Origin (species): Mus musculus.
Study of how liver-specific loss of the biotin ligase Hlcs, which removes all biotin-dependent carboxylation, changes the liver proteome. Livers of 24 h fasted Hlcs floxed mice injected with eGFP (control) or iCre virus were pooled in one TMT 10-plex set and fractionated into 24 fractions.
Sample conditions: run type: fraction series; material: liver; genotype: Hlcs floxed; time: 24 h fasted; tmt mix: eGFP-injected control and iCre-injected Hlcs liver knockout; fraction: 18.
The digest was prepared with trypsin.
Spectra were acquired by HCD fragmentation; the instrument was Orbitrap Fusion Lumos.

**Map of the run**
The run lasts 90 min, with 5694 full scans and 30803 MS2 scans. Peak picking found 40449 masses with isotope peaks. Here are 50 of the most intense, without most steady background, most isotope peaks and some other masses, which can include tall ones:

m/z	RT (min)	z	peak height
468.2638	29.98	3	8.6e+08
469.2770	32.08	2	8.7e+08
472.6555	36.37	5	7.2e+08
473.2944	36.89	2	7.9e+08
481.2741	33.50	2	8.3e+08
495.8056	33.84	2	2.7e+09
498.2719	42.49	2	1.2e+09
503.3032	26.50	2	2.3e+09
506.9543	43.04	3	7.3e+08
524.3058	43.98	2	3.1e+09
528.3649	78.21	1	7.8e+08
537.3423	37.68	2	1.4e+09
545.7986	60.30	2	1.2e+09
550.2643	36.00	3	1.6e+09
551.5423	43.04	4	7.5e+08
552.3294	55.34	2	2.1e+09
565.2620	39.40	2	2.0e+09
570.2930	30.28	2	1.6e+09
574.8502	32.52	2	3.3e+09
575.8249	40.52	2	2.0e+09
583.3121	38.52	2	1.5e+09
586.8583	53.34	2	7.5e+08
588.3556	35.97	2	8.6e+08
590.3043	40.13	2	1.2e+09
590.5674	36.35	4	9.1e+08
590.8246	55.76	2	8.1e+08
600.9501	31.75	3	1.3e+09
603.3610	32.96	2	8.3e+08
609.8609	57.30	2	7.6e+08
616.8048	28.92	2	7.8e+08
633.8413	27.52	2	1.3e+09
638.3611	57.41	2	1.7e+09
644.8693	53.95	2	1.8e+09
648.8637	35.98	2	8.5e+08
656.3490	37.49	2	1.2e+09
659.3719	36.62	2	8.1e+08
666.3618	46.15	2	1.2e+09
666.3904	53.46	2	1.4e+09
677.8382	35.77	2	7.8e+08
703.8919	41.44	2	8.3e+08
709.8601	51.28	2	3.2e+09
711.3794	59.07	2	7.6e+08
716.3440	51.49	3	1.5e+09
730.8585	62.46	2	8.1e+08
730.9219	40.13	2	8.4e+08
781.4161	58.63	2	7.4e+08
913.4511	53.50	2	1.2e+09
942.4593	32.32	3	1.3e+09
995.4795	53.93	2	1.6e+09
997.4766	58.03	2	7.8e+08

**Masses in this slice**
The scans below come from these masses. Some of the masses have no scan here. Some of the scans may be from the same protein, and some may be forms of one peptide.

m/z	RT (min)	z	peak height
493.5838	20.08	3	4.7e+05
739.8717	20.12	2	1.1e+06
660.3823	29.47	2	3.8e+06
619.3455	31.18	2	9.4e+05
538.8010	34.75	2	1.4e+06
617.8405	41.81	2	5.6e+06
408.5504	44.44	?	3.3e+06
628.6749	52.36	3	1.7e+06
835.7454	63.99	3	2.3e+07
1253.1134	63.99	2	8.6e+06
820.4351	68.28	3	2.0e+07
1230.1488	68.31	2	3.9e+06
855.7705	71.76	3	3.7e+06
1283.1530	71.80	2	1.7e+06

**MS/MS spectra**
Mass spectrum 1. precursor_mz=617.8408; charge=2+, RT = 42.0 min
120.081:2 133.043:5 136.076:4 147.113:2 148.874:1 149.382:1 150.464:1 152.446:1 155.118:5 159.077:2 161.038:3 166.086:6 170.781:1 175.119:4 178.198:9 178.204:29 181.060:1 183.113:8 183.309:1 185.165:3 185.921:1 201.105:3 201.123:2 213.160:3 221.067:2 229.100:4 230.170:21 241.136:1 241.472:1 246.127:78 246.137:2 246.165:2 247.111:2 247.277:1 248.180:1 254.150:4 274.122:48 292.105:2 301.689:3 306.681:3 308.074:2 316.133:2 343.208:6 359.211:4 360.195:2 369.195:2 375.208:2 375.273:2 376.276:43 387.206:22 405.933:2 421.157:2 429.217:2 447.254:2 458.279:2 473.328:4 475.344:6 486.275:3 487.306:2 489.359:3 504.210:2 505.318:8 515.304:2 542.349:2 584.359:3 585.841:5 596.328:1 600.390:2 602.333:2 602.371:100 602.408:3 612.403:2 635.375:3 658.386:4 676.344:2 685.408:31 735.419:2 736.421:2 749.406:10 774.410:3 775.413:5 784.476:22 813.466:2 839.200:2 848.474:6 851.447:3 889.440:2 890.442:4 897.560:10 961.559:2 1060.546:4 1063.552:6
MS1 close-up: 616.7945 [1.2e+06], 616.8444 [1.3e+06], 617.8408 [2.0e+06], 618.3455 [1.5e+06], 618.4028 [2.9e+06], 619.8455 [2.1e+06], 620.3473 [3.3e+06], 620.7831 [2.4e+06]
What each peak is: a1 at 133.043; int IV-28 at 185.165; int IV at 213.160; whole tag at 230.170; a2 at 246.127; int VM(ox) at 247.111; b2 at 274.122; y4-64(2+) at 343.208; a3 at 359.211; int IVM(ox) at 360.195; b3-18 at 369.195; y4(2+) at 375.208; y1 at 376.276; b3 at 387.206; a4 at 458.279; b4 at 486.275; y2-18 at 487.306; y2 at 505.318; y3-18 at 584.359; parent-64(2+) at 585.841; y3 at 602.371; y4-64 at 685.408; y4 at 749.406; y5-64 at 784.476; y5 at 848.474; y6-64 at 897.560; y6 at 961.559
Best candidate: C(cam)IIVM(ox)PEK(tmt)
Est. probability: 0.99

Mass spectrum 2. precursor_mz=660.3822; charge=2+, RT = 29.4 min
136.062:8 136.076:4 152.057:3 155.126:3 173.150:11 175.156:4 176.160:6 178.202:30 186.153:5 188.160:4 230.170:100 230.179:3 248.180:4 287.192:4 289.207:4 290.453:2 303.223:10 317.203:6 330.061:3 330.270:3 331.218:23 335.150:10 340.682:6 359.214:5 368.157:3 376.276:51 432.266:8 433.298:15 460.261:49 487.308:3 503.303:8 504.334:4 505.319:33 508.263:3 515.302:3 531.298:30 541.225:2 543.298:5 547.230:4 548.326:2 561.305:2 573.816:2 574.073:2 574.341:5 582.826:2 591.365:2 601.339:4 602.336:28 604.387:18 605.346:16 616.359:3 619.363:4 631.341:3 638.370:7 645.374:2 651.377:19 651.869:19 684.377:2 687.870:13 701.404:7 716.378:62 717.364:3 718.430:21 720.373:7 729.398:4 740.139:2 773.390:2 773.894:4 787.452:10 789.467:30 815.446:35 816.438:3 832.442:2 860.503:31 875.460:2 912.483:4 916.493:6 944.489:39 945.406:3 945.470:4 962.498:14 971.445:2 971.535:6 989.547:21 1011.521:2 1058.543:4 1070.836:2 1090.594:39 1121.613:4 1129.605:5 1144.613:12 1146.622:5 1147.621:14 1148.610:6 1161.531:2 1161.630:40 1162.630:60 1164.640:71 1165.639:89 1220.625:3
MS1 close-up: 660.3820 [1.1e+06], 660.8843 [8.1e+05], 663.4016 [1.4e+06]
What each peak is: whole tag at 230.170; a1 at 303.223; b1 at 331.218; y1 at 376.276; a2 at 432.266; b2 at 460.261; y2-18 at 487.308; a3 at 503.303; y2 at 505.319; b3 at 531.298; a4 at 574.341; b4 at 602.336; y3 at 604.387; parent-18(2+) at 651.377; parent-17(2+) at 651.869; y4-17 at 701.404; b5 at 716.378; y4 at 718.430; a6 at 787.452; y5 at 789.467; b6 at 815.446; y6 at 860.503; a7 at 916.493; b7 at 944.489; y7-18 at 971.535; y7 at 989.547
Best candidate: (tmt)-TEAANVEK(tmt)
Est. probability: 0.99

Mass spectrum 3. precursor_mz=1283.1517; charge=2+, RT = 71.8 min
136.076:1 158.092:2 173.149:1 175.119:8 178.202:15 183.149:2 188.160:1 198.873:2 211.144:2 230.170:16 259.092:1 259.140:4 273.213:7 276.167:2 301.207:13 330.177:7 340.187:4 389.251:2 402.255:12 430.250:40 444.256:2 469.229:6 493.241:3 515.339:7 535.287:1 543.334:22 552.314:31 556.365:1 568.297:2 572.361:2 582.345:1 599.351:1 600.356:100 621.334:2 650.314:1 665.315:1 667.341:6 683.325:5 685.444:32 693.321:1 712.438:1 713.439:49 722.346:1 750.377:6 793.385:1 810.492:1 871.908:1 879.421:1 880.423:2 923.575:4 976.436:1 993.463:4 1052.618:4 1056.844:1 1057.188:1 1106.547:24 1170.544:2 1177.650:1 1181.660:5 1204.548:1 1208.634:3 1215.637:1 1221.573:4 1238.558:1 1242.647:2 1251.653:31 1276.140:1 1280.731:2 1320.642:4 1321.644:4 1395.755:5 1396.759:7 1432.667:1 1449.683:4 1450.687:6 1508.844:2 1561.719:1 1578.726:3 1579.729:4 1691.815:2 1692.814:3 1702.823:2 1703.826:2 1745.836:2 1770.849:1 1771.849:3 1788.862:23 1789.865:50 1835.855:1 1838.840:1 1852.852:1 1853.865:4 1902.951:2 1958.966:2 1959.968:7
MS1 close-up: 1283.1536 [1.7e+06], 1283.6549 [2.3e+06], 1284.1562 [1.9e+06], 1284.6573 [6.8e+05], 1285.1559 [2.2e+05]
What each peak is: imm(Y) at 136.076; y1-17 at 158.092; y1 at 175.119; int IP-28 at 183.149; int IP at 211.144; whole tag at 230.170; int EE at 259.092; y2-17 at 259.140; a1 at 273.213; y2 at 276.167; b1 at 301.207; int PLE at 340.187; y3 at 389.251; a2 at 402.255; b2 at 430.250; int PLEE at 469.229; a3 at 515.339; y4-17 at 535.287; b3 at 543.334; y4 at 552.314; int PLEEV at 568.297; a4 at 572.361; b4-18 at 582.345; b4 at 600.356; y5-17 at 650.314; y5 at 667.341; int PLEEVD at 683.325; a5 at 685.444; b5 at 713.439; y6-64 at 750.377; b6 at 810.492; y7-64 at 879.421; b7 at 923.575; y8-64 at 993.463; b8 at 1052.618; y9-64 at 1106.547; y9 at 1170.544; b9 at 1181.660; y10-64 at 1221.573; b10 at 1280.731; y11-64 at 1320.642; y11-64 isotope at 1321.644; b11 at 1395.755; b11 isotope at 1396.759; y12-64 at 1449.683; y12-64 isotope at 1450.687; b12 at 1508.844; y13-64 at 1578.726; y13-64 isotope at 1579.729; y14-64 at 1691.815; y14-64 isotope at 1692.814; y15-64 at 1788.862; y15 at 1852.852; y17-64 at 1958.966
Best candidate: (tmt)-AELGIPLEEVDLNEM(ox)DYLTR
Est. probability: 0.99

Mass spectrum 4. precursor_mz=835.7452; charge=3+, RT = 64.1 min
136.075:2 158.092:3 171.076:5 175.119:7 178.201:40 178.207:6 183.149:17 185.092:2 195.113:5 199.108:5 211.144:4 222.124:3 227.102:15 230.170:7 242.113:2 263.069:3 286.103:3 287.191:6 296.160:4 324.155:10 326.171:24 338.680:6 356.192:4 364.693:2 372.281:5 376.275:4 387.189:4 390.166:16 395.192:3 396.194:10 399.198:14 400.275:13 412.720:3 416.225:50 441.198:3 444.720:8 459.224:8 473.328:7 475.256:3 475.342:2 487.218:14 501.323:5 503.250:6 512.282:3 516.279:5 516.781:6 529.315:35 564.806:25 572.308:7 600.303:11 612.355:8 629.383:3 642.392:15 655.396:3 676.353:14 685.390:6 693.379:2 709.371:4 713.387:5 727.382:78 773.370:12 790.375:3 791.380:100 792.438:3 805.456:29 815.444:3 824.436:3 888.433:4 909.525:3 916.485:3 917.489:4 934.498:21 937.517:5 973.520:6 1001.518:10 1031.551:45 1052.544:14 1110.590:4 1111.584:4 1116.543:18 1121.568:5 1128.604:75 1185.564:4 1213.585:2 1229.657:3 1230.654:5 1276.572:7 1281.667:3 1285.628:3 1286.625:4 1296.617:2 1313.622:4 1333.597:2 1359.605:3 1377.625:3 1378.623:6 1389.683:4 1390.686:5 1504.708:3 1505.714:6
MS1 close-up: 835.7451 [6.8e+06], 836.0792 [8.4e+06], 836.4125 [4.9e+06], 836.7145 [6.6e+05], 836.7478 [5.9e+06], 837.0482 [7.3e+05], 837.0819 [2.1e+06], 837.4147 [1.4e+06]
What each peak is: imm(Y) at 136.075; y1-17 at 158.092; y1 at 175.119; int PI-28 at 183.149; int PP at 195.113; int TP at 199.108; int PI at 211.144; int PE at 227.102; whole tag at 230.170; int PGS at 242.113; int M(ox)D at 263.069; b1 at 287.191; int TPP at 296.160; int PPE at 324.155; int DPI at 326.171; a2 at 372.281; int LEM(ox) at 390.166; y4-17 at 399.198; b2 at 400.275; y4 at 416.225; int DPID at 441.198; int PPEY at 487.218; a3 at 501.323; int PEYI at 503.250; y5-17 at 512.282; y9(2+) at 516.279; y9(2+) isotope at 516.781; b3 at 529.315; y10(2+) at 564.806; int PPEYI at 600.303; b4-64 at 612.355; y6 at 642.392; b4 at 676.353; int PPEYIL at 713.387; b5-64 at 727.382; b5-18 at 773.370; b5 at 791.380; y7 at 805.456; b6-64 at 824.436; b6 at 888.433; y8-18 at 916.485; y8 at 934.498; b7-64 at 937.517; a7 at 973.520; b7 at 1001.518; y9 at 1031.551; b8-64 at 1052.544; y10-18 at 1110.590; y10-17 at 1111.584; b8 at 1116.543; y10 at 1128.604; y11 at 1229.657; b9 at 1276.572; b10-64 at 1313.622; b10-18 at 1359.605; b10 at 1377.625; y12 at 1389.683; y12 isotope at 1390.686; y13 at 1504.708; y13 isotope at 1505.714
Best candidate: (tmt)-GLEM(ox)DPIDC(cam)TPPEYILPGSR
Est. probability: 0.99

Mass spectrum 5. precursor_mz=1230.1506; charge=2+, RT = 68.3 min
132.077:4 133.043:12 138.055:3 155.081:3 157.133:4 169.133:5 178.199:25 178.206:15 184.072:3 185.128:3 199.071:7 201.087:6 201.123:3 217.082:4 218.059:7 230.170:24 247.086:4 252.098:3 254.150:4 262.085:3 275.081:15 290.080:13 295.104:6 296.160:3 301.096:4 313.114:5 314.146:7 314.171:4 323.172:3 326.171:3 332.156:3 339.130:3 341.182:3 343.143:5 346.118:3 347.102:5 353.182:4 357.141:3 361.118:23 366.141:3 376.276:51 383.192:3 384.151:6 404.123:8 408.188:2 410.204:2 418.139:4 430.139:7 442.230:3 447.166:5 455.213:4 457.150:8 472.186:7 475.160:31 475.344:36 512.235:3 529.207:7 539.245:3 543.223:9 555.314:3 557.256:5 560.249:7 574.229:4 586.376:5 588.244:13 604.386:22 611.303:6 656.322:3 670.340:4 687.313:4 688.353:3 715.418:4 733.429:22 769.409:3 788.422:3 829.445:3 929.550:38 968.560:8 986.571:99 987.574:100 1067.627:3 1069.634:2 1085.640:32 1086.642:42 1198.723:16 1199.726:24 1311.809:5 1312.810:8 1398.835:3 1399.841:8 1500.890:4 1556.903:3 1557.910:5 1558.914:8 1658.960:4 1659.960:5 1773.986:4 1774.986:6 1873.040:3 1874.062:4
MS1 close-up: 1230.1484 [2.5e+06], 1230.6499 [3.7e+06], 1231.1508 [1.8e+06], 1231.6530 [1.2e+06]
What each peak is: imm(C(cam)) at 133.043; int GP at 155.081; int AI-28 at 157.133; int AI at 185.128; int DT-18 at 199.071; int EA at 201.087; int SL at 201.123; int DT at 217.082; int GC(cam) at 218.059; whole tag at 230.170; a3 at 247.086; int VGP at 254.150; int C(cam)E-28 at 262.085; b3 at 275.081; int C(cam)E at 290.080; int EAI-18 at 296.160; int EAI at 314.171; int PVE at 326.171; int GC(cam)E at 347.102; int C(cam)EA at 361.118; y1 at 376.276; int GPVE at 383.192; b4 at 404.123; int GC(cam)EA at 418.139; a5 at 447.166; int PVEE at 455.213; b5-18 at 457.150; b5 at 475.160; y2 at 475.344; a6 at 560.249; y3-18 at 586.376; b6 at 588.244; y3 at 604.386; b7 at 687.313; y4-18 at 715.418; y4 at 733.429; y6 at 929.550; y7-18 at 968.560; y7 at 986.571; y7 isotope at 987.574; y8-18 at 1067.627; y8 at 1085.640; y8 isotope at 1086.642; y9 at 1198.723; y10 at 1311.809; y10 isotope at 1312.810; y11 at 1398.835; y13 at 1556.903; y13 isotope at 1557.910; y13 2nd isotope at 1558.914
Best candidate: GGC(cam)EAIVDTGTSLLVGPVEEVK(tmt)
Est. probability: 0.99

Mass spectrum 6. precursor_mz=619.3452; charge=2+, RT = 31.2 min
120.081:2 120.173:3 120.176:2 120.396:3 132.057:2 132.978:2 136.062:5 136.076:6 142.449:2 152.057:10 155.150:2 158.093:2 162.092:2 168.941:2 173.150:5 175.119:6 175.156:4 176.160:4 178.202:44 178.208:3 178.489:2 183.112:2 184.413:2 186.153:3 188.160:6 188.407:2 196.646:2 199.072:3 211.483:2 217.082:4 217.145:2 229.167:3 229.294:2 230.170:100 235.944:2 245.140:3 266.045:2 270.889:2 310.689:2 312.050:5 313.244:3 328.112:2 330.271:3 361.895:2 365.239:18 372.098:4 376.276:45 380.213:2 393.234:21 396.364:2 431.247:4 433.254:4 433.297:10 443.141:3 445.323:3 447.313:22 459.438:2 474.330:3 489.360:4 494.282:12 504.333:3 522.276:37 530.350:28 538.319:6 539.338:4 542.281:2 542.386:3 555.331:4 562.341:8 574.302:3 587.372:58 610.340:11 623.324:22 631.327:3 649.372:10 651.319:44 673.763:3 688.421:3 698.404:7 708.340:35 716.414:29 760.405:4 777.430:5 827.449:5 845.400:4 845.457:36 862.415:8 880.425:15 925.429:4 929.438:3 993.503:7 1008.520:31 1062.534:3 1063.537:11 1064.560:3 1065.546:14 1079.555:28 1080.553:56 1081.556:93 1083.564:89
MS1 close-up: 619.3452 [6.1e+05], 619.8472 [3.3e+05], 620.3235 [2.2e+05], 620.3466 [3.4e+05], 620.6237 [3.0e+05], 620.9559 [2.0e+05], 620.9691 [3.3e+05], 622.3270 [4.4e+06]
What each peak is: imm(Y) at 136.076; whole tag at 230.170; a1 at 365.239; y1 at 376.276; b1 at 393.234; y2 at 433.297; a2 at 494.282; b2 at 522.276; y3 at 530.350; y4 at 587.372; parent-18(2+) at 610.340; a3 at 623.324; b3 at 651.319; y5-18 at 698.404; b4 at 708.340; y5 at 716.414; y6-18 at 827.449; y6 at 845.457; b6 at 862.415
Best candidate: (tmt)-YEEGPGK(tmt)
Est. probability: 0.99

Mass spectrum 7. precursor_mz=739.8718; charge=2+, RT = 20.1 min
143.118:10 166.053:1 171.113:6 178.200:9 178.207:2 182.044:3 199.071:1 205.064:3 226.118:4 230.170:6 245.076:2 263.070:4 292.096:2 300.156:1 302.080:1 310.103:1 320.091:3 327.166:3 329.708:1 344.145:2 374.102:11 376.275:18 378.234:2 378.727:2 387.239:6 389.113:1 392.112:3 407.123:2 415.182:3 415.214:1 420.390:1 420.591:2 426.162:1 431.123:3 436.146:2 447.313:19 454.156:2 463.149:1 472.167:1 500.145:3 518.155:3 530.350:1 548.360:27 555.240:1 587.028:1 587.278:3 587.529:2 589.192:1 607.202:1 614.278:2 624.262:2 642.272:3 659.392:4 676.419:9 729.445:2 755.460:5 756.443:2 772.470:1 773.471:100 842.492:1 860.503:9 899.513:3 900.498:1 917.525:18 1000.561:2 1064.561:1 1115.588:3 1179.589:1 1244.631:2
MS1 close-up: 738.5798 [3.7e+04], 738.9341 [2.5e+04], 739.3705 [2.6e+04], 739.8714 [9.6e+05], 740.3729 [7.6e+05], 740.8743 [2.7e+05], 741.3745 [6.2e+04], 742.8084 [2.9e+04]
What each peak is: a2 at 143.118; b2 at 171.113; int M(ox)G at 205.064; int PQ at 226.118; whole tag at 230.170; int ED at 245.076; int DM(ox) at 263.070; int M(ox)GS at 292.096; b3 at 300.156; int DM(ox)G at 320.091; int PQT at 327.166; int VED at 344.145; int EDM(ox)-18 at 374.102; y1 at 376.275; int EDM(ox) at 392.112; int DM(ox)GS at 407.123; b4 at 415.182; y2 at 447.313; y3-18 at 530.350; y3 at 548.360; b6-64 at 555.240; b7-64 at 642.272; y4-17 at 659.392; y4 at 676.419; y5-18 at 755.460; y5-17 at 756.443; y5 at 773.471; y6-18 at 842.492; y6 at 860.503; y7-18 at 899.513; y7-17 at 900.498; y7 at 917.525; y8-64 at 1000.561; y8 at 1064.561; y9-64 at 1115.588; y9 at 1179.589; y10-64 at 1244.631
Best candidate: AVEDM(ox)GSPQTAK(tmt)
Est. probability: 0.99

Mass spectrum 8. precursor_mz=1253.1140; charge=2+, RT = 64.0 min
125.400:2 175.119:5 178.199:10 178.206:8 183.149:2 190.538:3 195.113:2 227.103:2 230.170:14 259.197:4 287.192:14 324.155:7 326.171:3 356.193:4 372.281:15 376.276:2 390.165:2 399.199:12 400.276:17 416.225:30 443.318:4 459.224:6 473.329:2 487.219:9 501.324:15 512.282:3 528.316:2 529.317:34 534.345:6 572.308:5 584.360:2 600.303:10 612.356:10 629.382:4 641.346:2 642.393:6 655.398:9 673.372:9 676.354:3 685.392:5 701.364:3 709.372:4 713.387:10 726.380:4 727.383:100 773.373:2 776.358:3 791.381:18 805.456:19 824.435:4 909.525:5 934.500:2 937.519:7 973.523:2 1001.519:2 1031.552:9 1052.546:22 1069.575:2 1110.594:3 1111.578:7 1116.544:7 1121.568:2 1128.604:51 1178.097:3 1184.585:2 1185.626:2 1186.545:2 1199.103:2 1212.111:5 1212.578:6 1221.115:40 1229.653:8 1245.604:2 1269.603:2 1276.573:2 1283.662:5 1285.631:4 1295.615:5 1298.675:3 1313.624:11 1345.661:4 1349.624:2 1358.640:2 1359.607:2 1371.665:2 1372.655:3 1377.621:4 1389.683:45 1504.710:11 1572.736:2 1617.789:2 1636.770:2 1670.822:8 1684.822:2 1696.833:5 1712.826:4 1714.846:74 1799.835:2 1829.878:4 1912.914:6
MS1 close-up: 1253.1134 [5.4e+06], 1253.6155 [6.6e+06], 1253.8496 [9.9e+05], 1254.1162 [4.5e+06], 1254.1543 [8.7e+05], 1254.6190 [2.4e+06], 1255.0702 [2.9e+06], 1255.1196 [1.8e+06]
The same neutral mass as scan 4, in a different charge state and at about the same time. Recurring here: that scan's y6, y7, y8, y9, y10, y11, y12 and y13.
What each peak is: y1 at 175.119; int PP at 195.113; int PE at 227.103; whole tag at 230.170; a1 at 259.197; b1 at 287.192; int PPE at 324.155; int DPI at 326.171; a2 at 372.281; int PEY at 390.165; y4-17 at 399.199; b2 at 400.276; y4 at 416.225; int PPEY at 487.219; a3 at 501.324; y5-17 at 512.282; b3 at 529.317; int PPEYI at 600.303; b4-64 at 612.356; y6 at 642.393; b4 at 676.354; int PPEYIL at 713.387; b5-64 at 727.383; b5-18 at 773.373; b5 at 791.381; y7 at 805.456; b6-64 at 824.435; y8 at 934.500; b7-64 at 937.519; a7 at 973.523; b7 at 1001.519; y9 at 1031.552; b8-64 at 1052.546; y10-18 at 1110.594; y10-17 at 1111.578; b8 at 1116.544; y10 at 1128.604; b9-64 at 1212.578; parent-64(2+) at 1221.115; y11 at 1229.653; b9 at 1276.573; b10-64 at 1313.624; a10 at 1349.624; b10-18 at 1359.607; y12-18 at 1371.665; y12-17 at 1372.655; b10 at 1377.621; y12 at 1389.683; y13 at 1504.710; y14 at 1617.789; b13-64 at 1636.770; y15-18 at 1696.833; y15 at 1714.846; b14-64 at 1799.835; y16 at 1829.878; y17-64 at 1912.914
Best candidate: (tmt)-GLEM(ox)DPIDC(cam)TPPEYILPGSR
Est. probability: 0.99

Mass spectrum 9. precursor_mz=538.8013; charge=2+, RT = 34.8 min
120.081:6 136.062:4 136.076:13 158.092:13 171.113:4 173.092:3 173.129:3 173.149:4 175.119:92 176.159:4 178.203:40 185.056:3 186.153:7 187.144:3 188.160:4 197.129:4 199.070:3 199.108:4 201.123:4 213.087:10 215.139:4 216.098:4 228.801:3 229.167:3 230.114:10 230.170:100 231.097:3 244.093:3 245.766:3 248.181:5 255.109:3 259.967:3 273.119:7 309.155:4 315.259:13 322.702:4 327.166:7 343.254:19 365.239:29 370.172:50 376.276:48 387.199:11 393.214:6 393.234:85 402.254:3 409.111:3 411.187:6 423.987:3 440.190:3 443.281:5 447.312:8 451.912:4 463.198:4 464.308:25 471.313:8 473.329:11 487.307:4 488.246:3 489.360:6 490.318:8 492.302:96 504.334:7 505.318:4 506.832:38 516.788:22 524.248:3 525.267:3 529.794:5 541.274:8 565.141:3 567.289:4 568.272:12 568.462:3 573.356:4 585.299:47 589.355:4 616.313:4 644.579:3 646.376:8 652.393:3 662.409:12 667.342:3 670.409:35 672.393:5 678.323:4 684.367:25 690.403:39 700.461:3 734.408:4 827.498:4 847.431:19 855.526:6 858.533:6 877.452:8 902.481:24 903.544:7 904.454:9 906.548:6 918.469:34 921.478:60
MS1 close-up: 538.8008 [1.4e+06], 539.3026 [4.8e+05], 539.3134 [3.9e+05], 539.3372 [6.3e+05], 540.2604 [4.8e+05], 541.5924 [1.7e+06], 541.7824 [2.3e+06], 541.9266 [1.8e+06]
What each peak is: imm(Y) at 136.076; y1-17 at 158.092; int PT-28 at 171.113; y1 at 175.119; int VP at 197.129; int PT at 199.108; int PD at 213.087; whole tag at 230.170; y2-17 at 273.119; a1 at 365.239; y3-17 at 370.172; y3 at 387.199; b1 at 393.234; int PTPD at 411.187; a2 at 464.308; y4 at 488.246; b2 at 492.302; parent-18(2+) at 529.794; y5-18 at 567.289; y5-17 at 568.272; y5 at 585.299; b3 at 589.355; a4 at 662.409; y6-17 at 667.342; b4-18 at 672.393; y6 at 684.367; b4 at 690.403; b6 at 902.481
Best candidate: (tmt)-YVPTPDR
Est. probability: 0.99

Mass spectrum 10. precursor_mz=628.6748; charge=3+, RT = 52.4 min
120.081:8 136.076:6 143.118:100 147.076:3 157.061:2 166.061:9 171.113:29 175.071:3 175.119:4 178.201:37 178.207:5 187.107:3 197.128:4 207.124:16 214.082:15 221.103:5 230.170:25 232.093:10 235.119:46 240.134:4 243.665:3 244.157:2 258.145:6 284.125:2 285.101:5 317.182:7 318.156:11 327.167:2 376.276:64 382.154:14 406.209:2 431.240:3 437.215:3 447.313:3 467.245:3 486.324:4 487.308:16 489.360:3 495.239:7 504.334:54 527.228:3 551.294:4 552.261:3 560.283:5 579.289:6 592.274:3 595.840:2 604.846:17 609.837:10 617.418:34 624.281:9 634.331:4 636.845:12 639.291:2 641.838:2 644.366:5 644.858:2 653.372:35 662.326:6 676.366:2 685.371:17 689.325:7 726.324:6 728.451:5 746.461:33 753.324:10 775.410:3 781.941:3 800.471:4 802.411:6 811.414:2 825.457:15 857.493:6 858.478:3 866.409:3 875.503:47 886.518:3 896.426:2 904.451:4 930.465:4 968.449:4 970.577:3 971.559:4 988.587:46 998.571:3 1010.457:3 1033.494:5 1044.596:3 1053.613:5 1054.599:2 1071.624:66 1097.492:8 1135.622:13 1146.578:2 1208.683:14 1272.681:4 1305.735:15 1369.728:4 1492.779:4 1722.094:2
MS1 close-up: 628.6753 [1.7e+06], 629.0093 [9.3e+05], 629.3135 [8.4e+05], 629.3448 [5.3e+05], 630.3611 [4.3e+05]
What each peak is: a2 at 143.118; int SS-28 at 147.076; int SS-18 at 157.061; b2 at 171.113; int SS at 175.071; int VS at 187.107; int PH-28 at 207.124; int SSG-18 at 214.082; whole tag at 230.170; int SSG at 232.093; int PH at 235.119; b3-18 at 240.134; y2-17(2+) at 244.157; b3 at 258.145; int HM(ox) at 285.101; b4-18 at 327.167; y1 at 376.276; int PHM(ox) at 382.154; y2-18 at 486.324; y2-17 at 487.308; int LPHM(ox) at 495.239; y2 at 504.334; int HM(ox)IE at 527.228; y8-64(2+) at 604.846; y3 at 617.418; int PHM(ox)IE at 624.281; y8(2+) at 636.845; y9-64(2+) at 653.372; y9-18(2+) at 676.366; y9(2+) at 685.371; y4-18 at 728.451; y4 at 746.461; int PHM(ox)IEE at 753.324; y5-18 at 857.493; y5-17 at 858.478; y5 at 875.503; b9 at 896.426; y6-18 at 970.577; y6-17 at 971.559; y6 at 988.587; y7-64 at 1071.624; y7 at 1135.622; y8-64 at 1208.683; y8 at 1272.681; y9-64 at 1305.735; y9 at 1369.728
Best candidate: AVSSGLPHM(ox)IEELQK(tmt)
Est. probability: 0.98

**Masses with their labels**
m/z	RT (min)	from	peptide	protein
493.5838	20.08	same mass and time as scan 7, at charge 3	AVEDM(ox)GSPQTAK(tmt)	Cluh
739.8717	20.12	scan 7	AVEDM(ox)GSPQTAK(tmt)	Cluh
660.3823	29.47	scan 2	(tmt)-TEAANVEK(tmt)	Upf1
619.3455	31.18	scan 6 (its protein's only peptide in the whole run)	(tmt)-YEEGPGK(tmt)	Cox7c (rests on one peptide)
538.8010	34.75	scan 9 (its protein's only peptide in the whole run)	(tmt)-YVPTPDR	Cemip2 (rests on one peptide)
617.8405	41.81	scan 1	C(cam)IIVM(ox)PEK(tmt)	Cbs
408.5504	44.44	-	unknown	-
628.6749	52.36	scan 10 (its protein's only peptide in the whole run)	AVSSGLPHM(ox)IEELQK(tmt)	Cul2 (rests on one peptide)
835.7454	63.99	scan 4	(tmt)-GLEM(ox)DPIDC(cam)TPPEYILPGSR	Cluh
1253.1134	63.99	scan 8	(tmt)-GLEM(ox)DPIDC(cam)TPPEYILPGSR	Cluh
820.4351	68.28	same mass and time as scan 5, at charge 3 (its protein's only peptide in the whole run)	GGC(cam)EAIVDTGTSLLVGPVEEVK(tmt)	Ctsd (rests on one peptide)
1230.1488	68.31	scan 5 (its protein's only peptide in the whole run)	GGC(cam)EAIVDTGTSLLVGPVEEVK(tmt)	Ctsd (rests on one peptide)
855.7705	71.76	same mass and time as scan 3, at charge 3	(tmt)-AELGIPLEEVDLNEM(ox)DYLTR	Idi1
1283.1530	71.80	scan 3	(tmt)-AELGIPLEEVDLNEM(ox)DYLTR	Idi1

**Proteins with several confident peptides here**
- Scans 4, 7 and 8: 2 peptides of Clustered mitochondria protein homolog (Cluh, Q5SW19). These scans cover residues 176-195 and 1294-1305 of its 1315 residues.